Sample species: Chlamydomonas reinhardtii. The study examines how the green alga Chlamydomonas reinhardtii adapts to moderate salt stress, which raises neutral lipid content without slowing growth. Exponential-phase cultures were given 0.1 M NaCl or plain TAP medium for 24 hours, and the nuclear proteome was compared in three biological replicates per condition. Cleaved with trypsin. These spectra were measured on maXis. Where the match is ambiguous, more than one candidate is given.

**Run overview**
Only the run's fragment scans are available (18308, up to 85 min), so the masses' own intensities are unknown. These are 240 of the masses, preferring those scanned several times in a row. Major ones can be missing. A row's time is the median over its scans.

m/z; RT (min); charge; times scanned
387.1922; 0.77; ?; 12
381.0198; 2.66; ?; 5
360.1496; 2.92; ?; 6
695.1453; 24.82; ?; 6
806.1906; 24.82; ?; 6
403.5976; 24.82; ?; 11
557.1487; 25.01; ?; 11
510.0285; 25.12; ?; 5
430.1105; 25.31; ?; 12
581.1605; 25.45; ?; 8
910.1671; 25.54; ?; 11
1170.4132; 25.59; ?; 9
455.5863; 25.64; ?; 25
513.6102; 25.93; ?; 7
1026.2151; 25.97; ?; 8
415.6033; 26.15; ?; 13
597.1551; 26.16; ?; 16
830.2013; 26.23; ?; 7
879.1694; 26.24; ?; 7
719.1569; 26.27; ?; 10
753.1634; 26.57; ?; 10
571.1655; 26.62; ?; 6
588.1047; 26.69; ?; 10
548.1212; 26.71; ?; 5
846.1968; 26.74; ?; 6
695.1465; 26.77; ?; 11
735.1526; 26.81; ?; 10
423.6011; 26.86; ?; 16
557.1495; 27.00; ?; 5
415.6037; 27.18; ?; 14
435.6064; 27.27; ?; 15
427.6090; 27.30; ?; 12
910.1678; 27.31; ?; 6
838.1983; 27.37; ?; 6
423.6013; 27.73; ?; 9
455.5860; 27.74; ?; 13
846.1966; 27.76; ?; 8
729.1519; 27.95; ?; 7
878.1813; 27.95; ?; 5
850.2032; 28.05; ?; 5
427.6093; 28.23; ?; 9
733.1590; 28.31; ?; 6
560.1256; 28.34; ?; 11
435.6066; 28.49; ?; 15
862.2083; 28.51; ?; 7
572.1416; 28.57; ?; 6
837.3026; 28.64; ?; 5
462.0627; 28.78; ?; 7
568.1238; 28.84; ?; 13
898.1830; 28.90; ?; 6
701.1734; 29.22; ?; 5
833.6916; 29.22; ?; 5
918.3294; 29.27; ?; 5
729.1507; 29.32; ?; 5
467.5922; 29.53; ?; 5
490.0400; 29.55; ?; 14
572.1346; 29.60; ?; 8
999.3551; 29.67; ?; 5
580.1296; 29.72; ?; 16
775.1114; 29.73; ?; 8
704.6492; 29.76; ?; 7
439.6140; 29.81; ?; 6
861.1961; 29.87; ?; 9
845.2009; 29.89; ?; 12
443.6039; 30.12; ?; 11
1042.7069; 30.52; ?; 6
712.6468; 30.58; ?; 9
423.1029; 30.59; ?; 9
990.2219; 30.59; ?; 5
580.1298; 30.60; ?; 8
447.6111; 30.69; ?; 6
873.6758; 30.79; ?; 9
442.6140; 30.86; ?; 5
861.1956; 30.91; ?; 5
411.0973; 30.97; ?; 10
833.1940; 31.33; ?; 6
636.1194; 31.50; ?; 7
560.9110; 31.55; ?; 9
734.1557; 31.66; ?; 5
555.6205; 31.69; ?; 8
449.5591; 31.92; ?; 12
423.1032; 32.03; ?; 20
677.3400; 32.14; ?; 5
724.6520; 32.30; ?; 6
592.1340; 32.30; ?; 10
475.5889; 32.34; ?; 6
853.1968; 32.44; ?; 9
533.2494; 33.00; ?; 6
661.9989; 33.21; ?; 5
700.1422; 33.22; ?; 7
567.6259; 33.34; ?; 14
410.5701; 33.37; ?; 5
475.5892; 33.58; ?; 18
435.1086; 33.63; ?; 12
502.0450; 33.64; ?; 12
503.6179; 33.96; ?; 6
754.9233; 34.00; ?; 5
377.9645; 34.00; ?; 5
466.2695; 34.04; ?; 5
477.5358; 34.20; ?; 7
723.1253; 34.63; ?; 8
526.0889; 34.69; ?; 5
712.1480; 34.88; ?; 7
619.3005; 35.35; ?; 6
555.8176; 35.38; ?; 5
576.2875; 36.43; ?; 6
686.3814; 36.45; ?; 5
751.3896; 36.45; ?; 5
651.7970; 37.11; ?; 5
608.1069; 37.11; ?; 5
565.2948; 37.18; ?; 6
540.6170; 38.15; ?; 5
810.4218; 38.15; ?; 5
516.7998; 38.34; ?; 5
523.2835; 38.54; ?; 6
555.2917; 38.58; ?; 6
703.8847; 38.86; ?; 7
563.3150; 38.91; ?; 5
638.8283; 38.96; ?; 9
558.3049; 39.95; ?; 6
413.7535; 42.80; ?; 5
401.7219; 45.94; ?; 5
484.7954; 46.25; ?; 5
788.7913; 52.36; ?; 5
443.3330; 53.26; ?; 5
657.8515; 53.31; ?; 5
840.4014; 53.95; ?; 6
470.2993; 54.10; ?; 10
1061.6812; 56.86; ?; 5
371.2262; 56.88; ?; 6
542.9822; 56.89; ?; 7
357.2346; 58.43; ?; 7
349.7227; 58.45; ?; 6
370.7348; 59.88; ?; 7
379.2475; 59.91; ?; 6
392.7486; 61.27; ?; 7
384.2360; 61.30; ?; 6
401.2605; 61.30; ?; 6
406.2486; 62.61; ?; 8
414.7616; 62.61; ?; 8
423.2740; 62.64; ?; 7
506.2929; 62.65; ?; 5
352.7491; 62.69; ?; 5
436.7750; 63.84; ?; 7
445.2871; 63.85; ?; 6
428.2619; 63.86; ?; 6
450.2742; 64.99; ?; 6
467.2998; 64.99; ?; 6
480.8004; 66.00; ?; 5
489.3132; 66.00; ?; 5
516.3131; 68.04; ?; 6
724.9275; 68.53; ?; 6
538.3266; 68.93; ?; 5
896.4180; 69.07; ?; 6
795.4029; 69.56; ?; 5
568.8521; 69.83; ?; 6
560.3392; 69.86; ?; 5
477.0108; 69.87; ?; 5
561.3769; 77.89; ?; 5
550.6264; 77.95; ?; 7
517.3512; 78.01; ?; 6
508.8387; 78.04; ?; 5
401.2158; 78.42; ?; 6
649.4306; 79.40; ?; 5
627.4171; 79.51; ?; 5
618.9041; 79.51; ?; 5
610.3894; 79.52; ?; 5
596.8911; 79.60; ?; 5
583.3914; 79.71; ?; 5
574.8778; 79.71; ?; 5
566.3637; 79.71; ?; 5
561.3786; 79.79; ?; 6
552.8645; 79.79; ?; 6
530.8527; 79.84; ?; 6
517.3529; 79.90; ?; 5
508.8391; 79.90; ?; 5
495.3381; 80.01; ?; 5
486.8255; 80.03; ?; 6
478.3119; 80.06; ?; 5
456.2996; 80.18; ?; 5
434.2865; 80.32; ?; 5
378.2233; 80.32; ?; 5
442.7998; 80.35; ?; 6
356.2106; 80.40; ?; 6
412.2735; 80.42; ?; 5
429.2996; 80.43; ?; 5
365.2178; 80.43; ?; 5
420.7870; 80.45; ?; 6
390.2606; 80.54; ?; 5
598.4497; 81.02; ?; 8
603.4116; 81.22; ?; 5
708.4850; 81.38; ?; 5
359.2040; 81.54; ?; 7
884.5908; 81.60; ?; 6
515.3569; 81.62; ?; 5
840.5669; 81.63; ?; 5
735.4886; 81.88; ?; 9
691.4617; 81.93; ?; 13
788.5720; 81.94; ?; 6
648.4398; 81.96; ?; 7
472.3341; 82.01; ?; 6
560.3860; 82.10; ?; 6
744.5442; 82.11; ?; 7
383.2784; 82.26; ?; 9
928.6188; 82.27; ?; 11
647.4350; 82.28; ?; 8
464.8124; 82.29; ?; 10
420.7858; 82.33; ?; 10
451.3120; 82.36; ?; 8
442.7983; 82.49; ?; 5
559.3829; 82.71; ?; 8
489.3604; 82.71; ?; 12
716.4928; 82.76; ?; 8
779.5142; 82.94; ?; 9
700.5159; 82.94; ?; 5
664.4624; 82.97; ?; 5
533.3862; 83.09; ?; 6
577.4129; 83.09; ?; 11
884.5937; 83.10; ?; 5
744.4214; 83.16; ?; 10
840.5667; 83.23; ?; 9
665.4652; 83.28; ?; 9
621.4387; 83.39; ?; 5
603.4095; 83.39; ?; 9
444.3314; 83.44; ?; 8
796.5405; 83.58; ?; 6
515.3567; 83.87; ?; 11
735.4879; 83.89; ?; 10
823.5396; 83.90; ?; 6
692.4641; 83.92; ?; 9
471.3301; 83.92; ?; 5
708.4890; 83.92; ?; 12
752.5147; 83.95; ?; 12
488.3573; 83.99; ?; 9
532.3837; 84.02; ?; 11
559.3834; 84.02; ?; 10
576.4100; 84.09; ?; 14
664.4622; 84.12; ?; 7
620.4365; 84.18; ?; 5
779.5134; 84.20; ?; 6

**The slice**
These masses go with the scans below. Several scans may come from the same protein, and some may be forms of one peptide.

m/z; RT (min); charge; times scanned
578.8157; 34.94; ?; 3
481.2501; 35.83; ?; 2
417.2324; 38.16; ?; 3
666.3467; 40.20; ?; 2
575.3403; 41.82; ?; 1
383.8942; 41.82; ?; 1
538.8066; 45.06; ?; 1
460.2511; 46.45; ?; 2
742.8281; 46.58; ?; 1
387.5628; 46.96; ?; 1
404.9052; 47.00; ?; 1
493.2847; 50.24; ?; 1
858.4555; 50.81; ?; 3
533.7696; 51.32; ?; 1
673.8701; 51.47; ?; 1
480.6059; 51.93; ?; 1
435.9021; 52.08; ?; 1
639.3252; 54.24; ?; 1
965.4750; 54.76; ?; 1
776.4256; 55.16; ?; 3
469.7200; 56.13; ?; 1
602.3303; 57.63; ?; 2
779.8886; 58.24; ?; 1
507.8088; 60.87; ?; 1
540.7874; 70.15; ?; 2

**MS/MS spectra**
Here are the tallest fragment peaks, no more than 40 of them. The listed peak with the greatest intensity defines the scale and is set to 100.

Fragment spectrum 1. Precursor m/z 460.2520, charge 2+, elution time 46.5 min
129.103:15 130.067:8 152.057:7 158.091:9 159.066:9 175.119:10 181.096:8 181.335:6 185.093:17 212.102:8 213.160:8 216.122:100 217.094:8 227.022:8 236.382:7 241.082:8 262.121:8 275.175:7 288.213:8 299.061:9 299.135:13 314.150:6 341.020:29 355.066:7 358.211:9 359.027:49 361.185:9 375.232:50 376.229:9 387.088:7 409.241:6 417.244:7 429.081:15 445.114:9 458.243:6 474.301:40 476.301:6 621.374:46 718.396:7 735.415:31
Top candidate: SPNFVISR
Estimated confidence: 0.99
Identified fragments:
375.23,y3
621.37,y5
474.30,y4
735.42,y6
185.09,b2
299.14,b3
175.12,y1
358.21,y3-NH3
158.09,y1-NH3
361.19,internal NFV
718.40,y6-NH3
458.24,internal PNFV

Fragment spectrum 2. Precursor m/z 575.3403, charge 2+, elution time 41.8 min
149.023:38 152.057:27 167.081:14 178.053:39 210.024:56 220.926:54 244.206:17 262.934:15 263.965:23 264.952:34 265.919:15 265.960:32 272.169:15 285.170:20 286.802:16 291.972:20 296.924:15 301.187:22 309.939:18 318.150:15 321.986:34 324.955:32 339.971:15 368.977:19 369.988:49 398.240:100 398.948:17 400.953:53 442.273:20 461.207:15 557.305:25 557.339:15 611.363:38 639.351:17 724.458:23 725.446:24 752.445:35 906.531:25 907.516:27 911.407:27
Top candidate: GARPSGLLPGPK
Estimated confidence: 0.60
Other contenders: something unlisted (0.40)
Identified fragments:
398.24,y4
611.36,a7
752.45,b8
906.53,b10
301.19,y3
285.17,b3
639.35,b7

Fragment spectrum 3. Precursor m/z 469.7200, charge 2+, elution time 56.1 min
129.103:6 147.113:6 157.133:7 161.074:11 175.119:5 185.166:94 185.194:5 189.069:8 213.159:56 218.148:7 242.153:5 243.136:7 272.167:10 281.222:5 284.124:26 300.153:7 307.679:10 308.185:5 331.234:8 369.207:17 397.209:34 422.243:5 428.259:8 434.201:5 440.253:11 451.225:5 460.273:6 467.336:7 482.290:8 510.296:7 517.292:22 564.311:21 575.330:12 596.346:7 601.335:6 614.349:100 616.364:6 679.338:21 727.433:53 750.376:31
Top candidate: GMADLFER
Estimated confidence: 0.99
Identified fragments:
750.38,y6
679.34,y5
564.31,y4
161.07,a2
189.07,b2
175.12,y1
451.23,y3
434.20,y3-NH3

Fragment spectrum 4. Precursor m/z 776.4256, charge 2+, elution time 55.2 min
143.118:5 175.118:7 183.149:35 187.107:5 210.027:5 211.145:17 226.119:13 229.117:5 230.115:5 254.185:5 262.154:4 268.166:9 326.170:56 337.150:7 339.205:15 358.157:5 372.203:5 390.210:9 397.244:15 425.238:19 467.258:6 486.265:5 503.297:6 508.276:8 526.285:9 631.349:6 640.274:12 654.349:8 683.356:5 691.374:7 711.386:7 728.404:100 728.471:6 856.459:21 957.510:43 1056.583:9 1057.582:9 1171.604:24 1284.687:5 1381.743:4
Top candidate: GLPLDVTQPQLQSR
Estimated confidence: 0.99
Identified fragments:
728.40,y6
326.17,internal PLD
957.51,y8
183.15,internal LP-CO
1171.60,y10
856.46,y7
425.24,internal PLDV
211.15,internal LP
226.12,internal QP
1057.58,y9 13C
268.17,b3
1056.58,y9
390.21,y3
526.29,internal PLDVT
654.35,internal PLDVTQ
691.37,y12++
175.12,y1
631.35,y5
467.26,internal QPQL
503.30,y4
143.12,a2
230.12,internal TQ
486.27,y4-NH3
1284.69,y11
372.20,y3-H2O
229.12,internal LD
262.15,y2
1381.74,y12

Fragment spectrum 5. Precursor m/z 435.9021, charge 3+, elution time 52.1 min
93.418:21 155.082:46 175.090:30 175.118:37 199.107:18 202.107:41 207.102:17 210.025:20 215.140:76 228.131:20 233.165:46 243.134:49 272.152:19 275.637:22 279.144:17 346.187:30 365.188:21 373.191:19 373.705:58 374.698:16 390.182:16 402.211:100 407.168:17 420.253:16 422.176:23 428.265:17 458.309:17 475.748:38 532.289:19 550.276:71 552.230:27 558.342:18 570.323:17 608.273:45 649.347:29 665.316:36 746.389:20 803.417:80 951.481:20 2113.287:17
Top candidate: LELFGPVKSC[Carbamidomethyl]R
Estimated confidence: 0.99
Identified fragments:
402.21,y7++
803.42,y7
215.14,a2
550.28,y4
373.71,y6++
243.13,b2
155.08,internal GP
475.75,y8++
175.12,y1
649.35,y5
422.18,y3
275.64,y4++
365.19,y6-NH3++
746.39,y6
532.29,y9++

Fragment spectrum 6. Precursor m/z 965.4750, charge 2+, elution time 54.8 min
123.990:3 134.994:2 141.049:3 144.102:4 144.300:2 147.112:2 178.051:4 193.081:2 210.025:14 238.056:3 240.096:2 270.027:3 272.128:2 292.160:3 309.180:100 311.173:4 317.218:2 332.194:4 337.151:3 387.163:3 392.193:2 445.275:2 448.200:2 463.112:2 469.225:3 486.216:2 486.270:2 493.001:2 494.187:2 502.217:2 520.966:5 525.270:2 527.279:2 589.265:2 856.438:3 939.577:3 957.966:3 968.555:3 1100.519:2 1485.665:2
Top candidate: SEEQELDRIAEQGLNAK
Estimated confidence: 0.90
Identified fragments:
332.19,y3
1485.67,b13
445.28,y4
1100.52,b9
147.11,y1

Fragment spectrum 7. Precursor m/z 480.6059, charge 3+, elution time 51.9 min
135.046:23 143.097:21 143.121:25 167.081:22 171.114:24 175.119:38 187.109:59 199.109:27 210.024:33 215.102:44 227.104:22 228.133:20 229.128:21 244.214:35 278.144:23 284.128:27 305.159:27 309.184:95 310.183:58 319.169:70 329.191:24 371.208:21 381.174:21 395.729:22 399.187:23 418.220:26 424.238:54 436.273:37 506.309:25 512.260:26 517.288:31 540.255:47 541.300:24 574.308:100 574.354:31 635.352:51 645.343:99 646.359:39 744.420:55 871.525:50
Top candidate: GLPEATPSLKDLAK
Estimated confidence: 0.60
Other contenders: something unlisted (0.40)
Identified fragments:
635.35,y12++
871.53,y8
436.27,y8++
574.35,y5
143.12,a2
171.11,b2

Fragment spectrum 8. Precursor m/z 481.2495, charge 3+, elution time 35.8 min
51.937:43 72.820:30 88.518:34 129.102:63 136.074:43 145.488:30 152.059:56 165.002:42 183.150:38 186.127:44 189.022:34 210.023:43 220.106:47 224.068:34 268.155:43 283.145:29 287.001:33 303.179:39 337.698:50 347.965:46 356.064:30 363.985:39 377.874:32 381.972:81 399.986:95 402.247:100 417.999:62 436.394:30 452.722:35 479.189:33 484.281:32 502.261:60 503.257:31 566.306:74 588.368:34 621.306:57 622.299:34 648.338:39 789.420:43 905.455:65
Top candidate: FYKVDDSGKVQR
Estimated confidence: 0.99
Identified fragments:
402.25,y3
566.31,y10++
502.26,y9++
337.70,y6++
136.07,Y immonium
789.42,y7
303.18,y2
452.72,y8++
377.87,y10+++
283.15,a2

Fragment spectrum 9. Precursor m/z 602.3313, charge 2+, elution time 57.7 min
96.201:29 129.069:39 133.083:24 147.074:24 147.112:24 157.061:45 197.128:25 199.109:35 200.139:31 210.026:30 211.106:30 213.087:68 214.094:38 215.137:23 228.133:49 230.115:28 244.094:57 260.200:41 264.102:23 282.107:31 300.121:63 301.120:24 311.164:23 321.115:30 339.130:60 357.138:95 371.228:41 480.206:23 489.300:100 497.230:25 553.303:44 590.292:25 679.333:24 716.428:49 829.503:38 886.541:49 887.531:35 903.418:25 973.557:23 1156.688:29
Top candidate: [Acetyl]-TSSGLNLTQLK
Estimated confidence: 0.99
Identified fragments:
489.30,y4
357.14,b4-H2O
213.09,b2-H2O
300.12,b3-H2O
716.43,y6
886.54,y8
371.23,y3-NH3
260.20,y2
829.50,y7
147.11,y1
973.56,y9

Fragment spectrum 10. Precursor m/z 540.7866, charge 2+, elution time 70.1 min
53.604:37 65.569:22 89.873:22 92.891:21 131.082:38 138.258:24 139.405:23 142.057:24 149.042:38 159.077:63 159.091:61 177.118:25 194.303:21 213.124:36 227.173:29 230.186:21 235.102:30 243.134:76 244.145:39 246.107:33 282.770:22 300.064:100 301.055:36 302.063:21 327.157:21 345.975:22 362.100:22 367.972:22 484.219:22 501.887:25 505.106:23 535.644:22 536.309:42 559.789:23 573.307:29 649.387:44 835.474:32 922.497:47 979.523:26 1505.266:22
Top candidate: TGSWLEFLK
Estimated confidence: 0.99
Identified fragments:
159.08,b2
159.09,W immonium
922.50,y7
649.39,y5
536.31,y4
131.08,a2
246.11,b3
835.47,y6
979.52,y8

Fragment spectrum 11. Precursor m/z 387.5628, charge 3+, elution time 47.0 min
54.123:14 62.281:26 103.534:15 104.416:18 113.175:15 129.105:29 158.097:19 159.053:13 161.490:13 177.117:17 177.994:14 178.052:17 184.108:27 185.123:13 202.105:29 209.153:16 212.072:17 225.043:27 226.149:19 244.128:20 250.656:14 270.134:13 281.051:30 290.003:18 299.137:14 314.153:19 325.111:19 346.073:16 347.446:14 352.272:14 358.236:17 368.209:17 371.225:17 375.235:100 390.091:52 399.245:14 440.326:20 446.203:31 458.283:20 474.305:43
Top candidate: LKSPNFVISR
Estimated confidence: 0.50
Other contenders: something unlisted (0.50)
Identified fragments:
375.24,y3
474.31,y4
368.21,y6++

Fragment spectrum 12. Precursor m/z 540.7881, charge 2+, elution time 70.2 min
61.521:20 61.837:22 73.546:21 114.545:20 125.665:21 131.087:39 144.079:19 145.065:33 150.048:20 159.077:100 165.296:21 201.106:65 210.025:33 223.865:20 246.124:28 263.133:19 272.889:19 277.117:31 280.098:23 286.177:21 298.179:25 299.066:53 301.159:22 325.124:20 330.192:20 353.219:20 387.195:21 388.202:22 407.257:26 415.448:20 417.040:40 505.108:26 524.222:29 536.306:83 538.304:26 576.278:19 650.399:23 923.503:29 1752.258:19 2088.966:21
Top candidate: TGSWLEFLK
Estimated confidence: 0.90
Identified fragments:
159.08,b2
536.31,y4
407.26,y3

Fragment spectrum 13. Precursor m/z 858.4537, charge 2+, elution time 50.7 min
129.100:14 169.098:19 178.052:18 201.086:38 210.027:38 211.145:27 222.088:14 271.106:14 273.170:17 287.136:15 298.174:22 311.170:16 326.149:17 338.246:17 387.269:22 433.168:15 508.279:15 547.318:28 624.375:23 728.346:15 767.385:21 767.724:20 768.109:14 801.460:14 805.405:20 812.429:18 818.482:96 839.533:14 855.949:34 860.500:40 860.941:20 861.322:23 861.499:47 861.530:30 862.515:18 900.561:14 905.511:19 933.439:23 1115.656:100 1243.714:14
Top candidate: GGGATEGAPLSPPPAAIPR
Estimated confidence: 0.90
Identified fragments:
1115.66,y11
818.48,y8
547.32,internal PPPAAI
624.38,y6
298.17,internal PLS
905.51,y9
326.15,b5-H2O
801.46,y8-NH3
1243.71,y13

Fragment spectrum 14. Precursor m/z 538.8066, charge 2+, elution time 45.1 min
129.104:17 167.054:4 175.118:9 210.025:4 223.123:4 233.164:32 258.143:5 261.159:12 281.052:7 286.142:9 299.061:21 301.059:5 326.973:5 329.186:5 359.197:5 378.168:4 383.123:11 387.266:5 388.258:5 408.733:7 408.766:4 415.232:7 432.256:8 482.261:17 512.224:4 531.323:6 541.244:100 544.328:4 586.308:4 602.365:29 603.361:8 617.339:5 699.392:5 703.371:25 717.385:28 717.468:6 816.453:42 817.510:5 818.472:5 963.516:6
Top candidate: LFVDAVKER
Estimated confidence: 0.99
Identified fragments:
816.45,y7
233.16,a2
602.37,y5
717.39,y6
482.26,y8++
261.16,b2
175.12,y1
432.26,y3
415.23,y3-NH3
408.73,y7++
531.32,y4
963.52,y8
359.20,y6++
258.14,internal KE

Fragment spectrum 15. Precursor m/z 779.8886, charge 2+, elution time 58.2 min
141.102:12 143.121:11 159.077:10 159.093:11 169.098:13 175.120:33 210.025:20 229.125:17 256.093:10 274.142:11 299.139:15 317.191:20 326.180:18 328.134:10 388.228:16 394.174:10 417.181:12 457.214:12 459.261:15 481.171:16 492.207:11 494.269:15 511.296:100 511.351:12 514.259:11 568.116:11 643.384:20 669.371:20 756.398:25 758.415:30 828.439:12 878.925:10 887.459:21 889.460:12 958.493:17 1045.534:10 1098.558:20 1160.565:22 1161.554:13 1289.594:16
Top candidate: VGLEDSAEDLAAAAAR
Estimated confidence: 0.99
Identified fragments:
175.12,y1
758.42,y8
1160.57,y12
887.46,y9
643.38,y7
317.19,y3
229.13,y2-NH3
958.49,y10
1289.59,y13
388.23,y4
459.26,y5
514.26,b5
1045.53,y11

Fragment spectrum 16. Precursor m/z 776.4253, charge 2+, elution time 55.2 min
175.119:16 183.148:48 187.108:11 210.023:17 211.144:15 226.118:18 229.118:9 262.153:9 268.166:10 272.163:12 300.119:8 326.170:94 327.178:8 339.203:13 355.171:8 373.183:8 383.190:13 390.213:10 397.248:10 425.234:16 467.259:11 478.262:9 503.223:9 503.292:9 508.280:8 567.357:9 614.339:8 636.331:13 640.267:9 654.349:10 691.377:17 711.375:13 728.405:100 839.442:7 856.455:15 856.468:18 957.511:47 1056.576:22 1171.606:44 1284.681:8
The same precursor as scan 4 and at about the same time. Recurring here: that scan's y4, y6, y7, y8, y9, y10, y11 and y12++.
Top candidate: GLPLDVTQPQLQSR
Estimated confidence: 0.99
Identified fragments:
728.41,y6
326.17,internal PLD
183.15,internal LP-CO
957.51,y8
1171.61,y10
1056.58,y9
226.12,internal QP
856.47,y7
691.38,y12++
175.12,y1
211.14,internal LP
339.20,internal PQL
711.38,y6-NH3
467.26,internal QPQL
390.21,y3
268.17,b3
654.35,internal PLDVTQ
503.29,y4
478.26,b5-H2O
262.15,y2
229.12,internal LD
1284.68,y11
373.18,y3-NH3
839.44,y7-NH3

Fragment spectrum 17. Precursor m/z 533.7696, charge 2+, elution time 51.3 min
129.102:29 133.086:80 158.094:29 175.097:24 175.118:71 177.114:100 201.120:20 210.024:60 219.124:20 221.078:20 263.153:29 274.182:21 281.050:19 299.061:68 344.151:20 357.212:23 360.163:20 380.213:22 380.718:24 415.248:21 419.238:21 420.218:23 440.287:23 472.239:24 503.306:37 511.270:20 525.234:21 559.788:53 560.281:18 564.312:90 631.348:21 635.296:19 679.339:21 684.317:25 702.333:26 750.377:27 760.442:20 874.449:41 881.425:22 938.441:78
Relative to scan 3, the neutral mass is about 128.10 Da heavier. Shared peaks include that scan's y1, y4, y5 and y6.
Top candidate: KGMADLFER
Estimated confidence: 0.99
Identified fragments:
564.31,y4
938.44,y8
175.12,y1
158.09,y1-NH3
750.38,y6
881.43,y7
679.34,y5

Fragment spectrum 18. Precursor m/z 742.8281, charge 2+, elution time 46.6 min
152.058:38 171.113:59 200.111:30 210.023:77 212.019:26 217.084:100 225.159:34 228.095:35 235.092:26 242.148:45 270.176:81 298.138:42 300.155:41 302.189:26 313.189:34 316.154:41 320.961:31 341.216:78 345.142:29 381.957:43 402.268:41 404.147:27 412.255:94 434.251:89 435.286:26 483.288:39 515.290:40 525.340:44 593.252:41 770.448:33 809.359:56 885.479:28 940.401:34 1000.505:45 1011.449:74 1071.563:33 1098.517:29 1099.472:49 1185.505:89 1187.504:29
Top candidate: ADISSAMMEDKMR
Estimated confidence: 0.90
Identified fragments:
434.25,y3
1185.51,y10
1011.45,y8
809.36,y6
300.16,b3
593.25,y10++
940.40,y7

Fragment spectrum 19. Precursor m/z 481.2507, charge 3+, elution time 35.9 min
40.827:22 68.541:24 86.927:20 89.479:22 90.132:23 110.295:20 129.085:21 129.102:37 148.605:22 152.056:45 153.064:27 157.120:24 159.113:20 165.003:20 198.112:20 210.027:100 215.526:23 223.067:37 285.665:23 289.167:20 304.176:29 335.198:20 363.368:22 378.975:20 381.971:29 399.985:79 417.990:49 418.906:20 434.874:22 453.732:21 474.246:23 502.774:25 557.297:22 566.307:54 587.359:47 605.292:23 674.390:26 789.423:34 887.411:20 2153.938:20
Top candidate: FYKVDDSGKVQR
Estimated confidence: 0.90
Identified fragments:
566.31,y10++
587.36,y5
789.42,y7
674.39,y6
557.30,y10-H2O++
887.41,y8-NH3

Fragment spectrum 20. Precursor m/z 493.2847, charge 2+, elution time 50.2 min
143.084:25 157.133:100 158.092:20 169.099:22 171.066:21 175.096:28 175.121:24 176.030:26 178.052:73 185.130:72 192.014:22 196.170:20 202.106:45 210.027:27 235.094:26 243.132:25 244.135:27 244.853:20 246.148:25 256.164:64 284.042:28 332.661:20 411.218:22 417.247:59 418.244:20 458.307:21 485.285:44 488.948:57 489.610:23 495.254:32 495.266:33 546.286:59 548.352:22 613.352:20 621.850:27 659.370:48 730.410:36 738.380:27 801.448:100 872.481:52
Top candidate: LAAALELER
Estimated confidence: 0.98
Identified fragments:
157.13,a2
801.45,y7
185.13,b2
256.16,b3
546.29,y4
417.25,y3
872.48,y8
659.37,y5
730.41,y6
243.13,internal LE
175.12,y1
158.09,y1-NH3

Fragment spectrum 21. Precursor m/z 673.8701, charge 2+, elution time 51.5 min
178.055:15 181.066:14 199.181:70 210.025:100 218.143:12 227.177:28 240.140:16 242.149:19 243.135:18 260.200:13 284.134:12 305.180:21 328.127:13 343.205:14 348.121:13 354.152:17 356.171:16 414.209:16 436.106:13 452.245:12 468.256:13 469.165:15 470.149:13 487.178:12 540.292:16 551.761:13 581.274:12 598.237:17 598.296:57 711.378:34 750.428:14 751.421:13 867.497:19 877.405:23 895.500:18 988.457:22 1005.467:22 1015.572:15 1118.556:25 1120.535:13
Top candidate: RQPTDLIAFSAK
Estimated confidence: 0.90
Identified fragments:
598.30,b5
711.38,b6
305.18,y3
895.50,b8
581.27,b5-NH3
452.25,y4

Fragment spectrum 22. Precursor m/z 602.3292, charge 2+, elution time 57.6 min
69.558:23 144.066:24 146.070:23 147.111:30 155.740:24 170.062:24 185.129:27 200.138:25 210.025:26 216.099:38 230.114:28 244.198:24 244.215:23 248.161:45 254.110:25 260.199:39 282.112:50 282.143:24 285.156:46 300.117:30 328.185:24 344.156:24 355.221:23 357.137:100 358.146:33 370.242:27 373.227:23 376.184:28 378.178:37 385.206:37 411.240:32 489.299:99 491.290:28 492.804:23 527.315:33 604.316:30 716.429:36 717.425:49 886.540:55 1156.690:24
Same precursor as scan 9 and at about the same time. Recurring here: that scan's y1, y2, y4, y6 and y8.
Top candidate: [Acetyl]-TSSGLNLTQLK
Estimated confidence: 0.99
Identified fragments:
357.14,b4-H2O
489.30,y4
886.54,y8
285.16,internal GLN
260.20,y2
716.43,y6
300.12,b3-H2O
147.11,y1
144.07,b1

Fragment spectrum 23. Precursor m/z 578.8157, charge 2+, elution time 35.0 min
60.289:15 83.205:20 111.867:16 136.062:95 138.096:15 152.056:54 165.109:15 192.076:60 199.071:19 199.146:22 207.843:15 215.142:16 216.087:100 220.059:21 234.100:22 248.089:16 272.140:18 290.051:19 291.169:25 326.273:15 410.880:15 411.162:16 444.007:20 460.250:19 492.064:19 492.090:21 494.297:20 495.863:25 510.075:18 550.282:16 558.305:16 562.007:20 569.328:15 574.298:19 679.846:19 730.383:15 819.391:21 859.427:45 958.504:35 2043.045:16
Top candidate: VVVEGVNQGQK
Estimated confidence: 0.99
Identified fragments:
859.43,y8
958.50,y9
199.15,b2
460.25,y4
574.30,y5
730.38,y7

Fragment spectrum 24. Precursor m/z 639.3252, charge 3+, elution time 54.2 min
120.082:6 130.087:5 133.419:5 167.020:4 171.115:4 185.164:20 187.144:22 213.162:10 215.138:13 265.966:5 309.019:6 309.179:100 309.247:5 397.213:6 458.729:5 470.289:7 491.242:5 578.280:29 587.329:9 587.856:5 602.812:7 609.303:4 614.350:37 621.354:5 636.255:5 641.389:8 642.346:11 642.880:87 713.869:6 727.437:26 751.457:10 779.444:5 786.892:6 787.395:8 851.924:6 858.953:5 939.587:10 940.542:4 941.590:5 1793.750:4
Top candidate: TLEFPIHHSNVMLYSK
Estimated confidence: 0.90
Identified fragments:
187.14,a2
215.14,b2
787.40,y13++ 13C
786.89,y13++
120.08,F immonium
397.21,y3
130.09,y1-NH3
491.24,b4

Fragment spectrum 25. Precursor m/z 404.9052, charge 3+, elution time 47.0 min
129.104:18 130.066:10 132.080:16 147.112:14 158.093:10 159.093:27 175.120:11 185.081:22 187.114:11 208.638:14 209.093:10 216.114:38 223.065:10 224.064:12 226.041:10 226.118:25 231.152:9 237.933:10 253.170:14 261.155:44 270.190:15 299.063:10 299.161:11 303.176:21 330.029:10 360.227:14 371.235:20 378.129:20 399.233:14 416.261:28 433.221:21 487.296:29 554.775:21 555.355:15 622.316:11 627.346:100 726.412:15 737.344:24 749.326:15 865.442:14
Top candidate: IRELDVALQR
Estimated confidence: 0.99
Identified fragments:
627.35,b5
487.30,y4
416.26,y3
303.18,y2
371.24,a3
726.41,b6
270.19,b2
253.17,b2-NH3
399.23,b3
208.64,y3++
175.12,y1
158.09,y1-NH3

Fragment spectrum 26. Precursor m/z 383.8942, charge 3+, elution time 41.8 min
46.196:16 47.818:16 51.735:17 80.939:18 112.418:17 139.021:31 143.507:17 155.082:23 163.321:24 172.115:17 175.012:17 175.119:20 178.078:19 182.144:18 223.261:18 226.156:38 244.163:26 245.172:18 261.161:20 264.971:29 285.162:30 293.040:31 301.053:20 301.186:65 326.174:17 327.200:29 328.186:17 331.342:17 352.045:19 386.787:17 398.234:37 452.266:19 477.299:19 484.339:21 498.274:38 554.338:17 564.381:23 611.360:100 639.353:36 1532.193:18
Top candidate: GARPSGLLPGPK
Estimated confidence: 0.80
Other contenders: something unlisted (0.20)
Identified fragments:
611.36,a7
301.19,y3
398.23,y4
639.35,b7
285.16,b3
244.16,y2

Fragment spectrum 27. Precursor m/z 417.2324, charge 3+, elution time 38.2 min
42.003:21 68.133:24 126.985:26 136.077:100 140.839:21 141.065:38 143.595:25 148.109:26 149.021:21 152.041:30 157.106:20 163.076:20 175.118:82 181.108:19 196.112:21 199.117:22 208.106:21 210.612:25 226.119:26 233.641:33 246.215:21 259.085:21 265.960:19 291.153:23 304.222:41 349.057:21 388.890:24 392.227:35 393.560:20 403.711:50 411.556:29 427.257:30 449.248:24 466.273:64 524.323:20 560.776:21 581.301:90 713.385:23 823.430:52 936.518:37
Top candidate: ANKLELDYKR
Estimated confidence: 0.80
Other contenders: something unlisted (0.20)
Identified fragments:
136.08,Y immonium
581.30,y4
175.12,y1
466.27,y3
823.43,y6
936.52,y7
233.64,y3++
427.26,b4
411.56,precursor-NH3+++
143.60,y2-NH3++
449.25,y3-NH3
291.15,y4++
157.11,y1-H2O

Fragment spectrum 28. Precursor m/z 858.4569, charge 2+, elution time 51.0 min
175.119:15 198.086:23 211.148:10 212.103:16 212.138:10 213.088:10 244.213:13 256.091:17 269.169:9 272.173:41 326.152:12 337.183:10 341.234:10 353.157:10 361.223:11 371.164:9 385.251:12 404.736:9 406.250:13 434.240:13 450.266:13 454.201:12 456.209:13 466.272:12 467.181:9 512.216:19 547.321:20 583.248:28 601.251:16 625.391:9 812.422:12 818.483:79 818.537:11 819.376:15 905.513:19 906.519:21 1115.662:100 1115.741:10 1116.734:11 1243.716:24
The same precursor as scan 13 and at about the same time. Recurring here: scan 13's y8, y9, y11 and y13.
Top candidate: GGGATEGAPLSPPPAAIPR
Estimated confidence: 0.90
Identified fragments:
1115.66,y11
818.48,y8
272.17,y2
583.25,b8-H2O
1243.72,y13
906.52,y9 13C
547.32,internal PPPAAI
905.51,y9
512.22,b7-H2O
601.25,b8
175.12,y1
450.27,internal PPAAI
434.24,internal PPPAA
385.25,y3
326.15,b5-H2O
337.18,internal PPAA

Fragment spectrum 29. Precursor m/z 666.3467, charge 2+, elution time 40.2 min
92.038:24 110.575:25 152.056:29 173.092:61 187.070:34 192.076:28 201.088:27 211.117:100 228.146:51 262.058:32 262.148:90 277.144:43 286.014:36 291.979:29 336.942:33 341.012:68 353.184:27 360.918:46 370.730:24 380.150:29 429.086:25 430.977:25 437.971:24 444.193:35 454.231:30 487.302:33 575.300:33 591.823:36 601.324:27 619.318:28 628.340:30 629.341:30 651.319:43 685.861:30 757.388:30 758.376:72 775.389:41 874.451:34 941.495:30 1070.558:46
Top candidate: ARTEVAELAESR
Estimated confidence: 0.99
Identified fragments:
211.12,b2-NH3
262.15,y2
758.38,y7-NH3
228.15,b2
1070.56,b10
775.39,y7
874.45,y8
757.39,b7
941.50,b9
628.34,b6

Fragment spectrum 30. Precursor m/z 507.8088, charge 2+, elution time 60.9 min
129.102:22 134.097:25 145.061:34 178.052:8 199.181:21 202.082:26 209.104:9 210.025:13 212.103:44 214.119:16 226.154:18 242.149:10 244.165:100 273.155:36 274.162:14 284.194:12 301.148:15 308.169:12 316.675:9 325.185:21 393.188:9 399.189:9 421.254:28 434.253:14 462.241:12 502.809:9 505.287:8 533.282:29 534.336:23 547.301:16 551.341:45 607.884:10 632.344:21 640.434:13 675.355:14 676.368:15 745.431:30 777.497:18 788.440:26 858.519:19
Top candidate: LLLQLQMR
Estimated confidence: 0.90
Identified fragments:
788.44,y6
199.18,a2
547.30,y4
675.36,y5

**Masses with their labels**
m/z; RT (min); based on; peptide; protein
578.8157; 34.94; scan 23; VVVEGVNQGQK; KOW domain-containing protein (A8J9D9)
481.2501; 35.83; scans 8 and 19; FYKVDDSGKVQR; Uncharacterized protein (A8HVK4)
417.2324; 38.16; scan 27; ANKLELDYKR (uncertain); Uncharacterized protein (A0A2K3DNJ9), if the peptide is right
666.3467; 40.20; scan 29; ARTEVAELAESR; Uncharacterized protein (A0A2K3DNJ9)
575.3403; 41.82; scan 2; GARPSGLLPGPK (uncertain); Uncharacterized protein (A0A2K3DNJ9), if the peptide is right
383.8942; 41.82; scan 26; GARPSGLLPGPK (uncertain); Uncharacterized protein (A0A2K3DNJ9), if the peptide is right
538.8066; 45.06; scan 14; LFVDAVKER; RRM domain-containing protein (A0A2K3E2H4)
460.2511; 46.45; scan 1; SPNFVISR; RRM domain-containing protein (A0A2K3E2H4)
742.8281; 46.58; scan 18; ADISSAMMEDKMR; Uncharacterized protein (A0A2K3DNJ9)
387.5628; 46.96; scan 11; LKSPNFVISR (only a guess); RRM domain-containing protein (A0A2K3E2H4), if the peptide is right
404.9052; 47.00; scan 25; IRELDVALQR; Uncharacterized protein (A0A2K3DNJ9)
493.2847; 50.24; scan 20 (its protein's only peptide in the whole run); LAAALELER; Uncharacterized protein (A0A2K3E6J4) (rests on one peptide)
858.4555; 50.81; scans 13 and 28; GGGATEGAPLSPPPAAIPR; Uncharacterized protein (A0A2K3DNJ9)
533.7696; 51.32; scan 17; KGMADLFER; Uncharacterized protein (A0A2K3DNJ9)
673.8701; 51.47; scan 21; RQPTDLIAFSAK; PF25
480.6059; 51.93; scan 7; GLPEATPSLKDLAK (uncertain); Exonuclease domain-containing protein (A0A2K3E734), if the peptide is right
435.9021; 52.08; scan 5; LELFGPVKSC[Carbamidomethyl]R; RRM domain-containing protein (A0A2K3E2H4)
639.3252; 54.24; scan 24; TLEFPIHHSNVMLYSK; KOW domain-containing protein (A8J9D9)
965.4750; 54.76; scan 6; SEEQELDRIAEQGLNAK; RRM domain-containing protein (A0A2K3E2H4)
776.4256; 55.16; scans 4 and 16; GLPLDVTQPQLQSR; RRM domain-containing protein (A0A2K3E2H4)
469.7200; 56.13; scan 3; GMADLFER; Uncharacterized protein (A0A2K3DNJ9)
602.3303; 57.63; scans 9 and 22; [Acetyl]-TSSGLNLTQLK; Uncharacterized protein (A0A2K3DNJ9)
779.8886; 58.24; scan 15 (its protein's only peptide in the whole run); VGLEDSAEDLAAAAAR; Uncharacterized protein (A0A2K3CS05) (rests on one peptide)
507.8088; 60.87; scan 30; LLLQLQMR; Exonuclease domain-containing protein (A0A2K3E734)
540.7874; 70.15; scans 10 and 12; TGSWLEFLK; Exonuclease domain-containing protein (A0A2K3E734)

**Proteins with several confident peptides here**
- Scans 1, 4, 5, 6, 14 and 16: 5 peptides of RRM domain-containing protein (CHLRE_02g104650v5, A0A2K3E2H4). These scans cover residues 589-613, 732-739, 759-767 and 1052-1068 of its 1185 residues. Scan 11 may belong here too.
- Scans 3, 9, 13, 17, 18, 22, 25, 28 and 29: 7 peptides of Uncharacterized protein (CHLRE_06g273450v5, A0A2K3DNJ9). These scans cover residues 2-12, 24-42, 64-72, 234-243, 283-295 and 311-322 of its 380 residues. Scans 2, 26 and 27 may belong here too.
- Scans 10, 12 and 30: 2 peptides of Exonuclease domain-containing protein (CHLRE_01g036600v5, A0A2K3E734). These scans cover residues 32-40 and 304-311 of its 708 residues. Scan 7 may belong here too.
- Scans 23 and 24: 2 peptides of KOW domain-containing protein (CHLRE_16g652550v5, A8J9D9). These scans cover residues 100-110 and 125-140 of its 170 residues.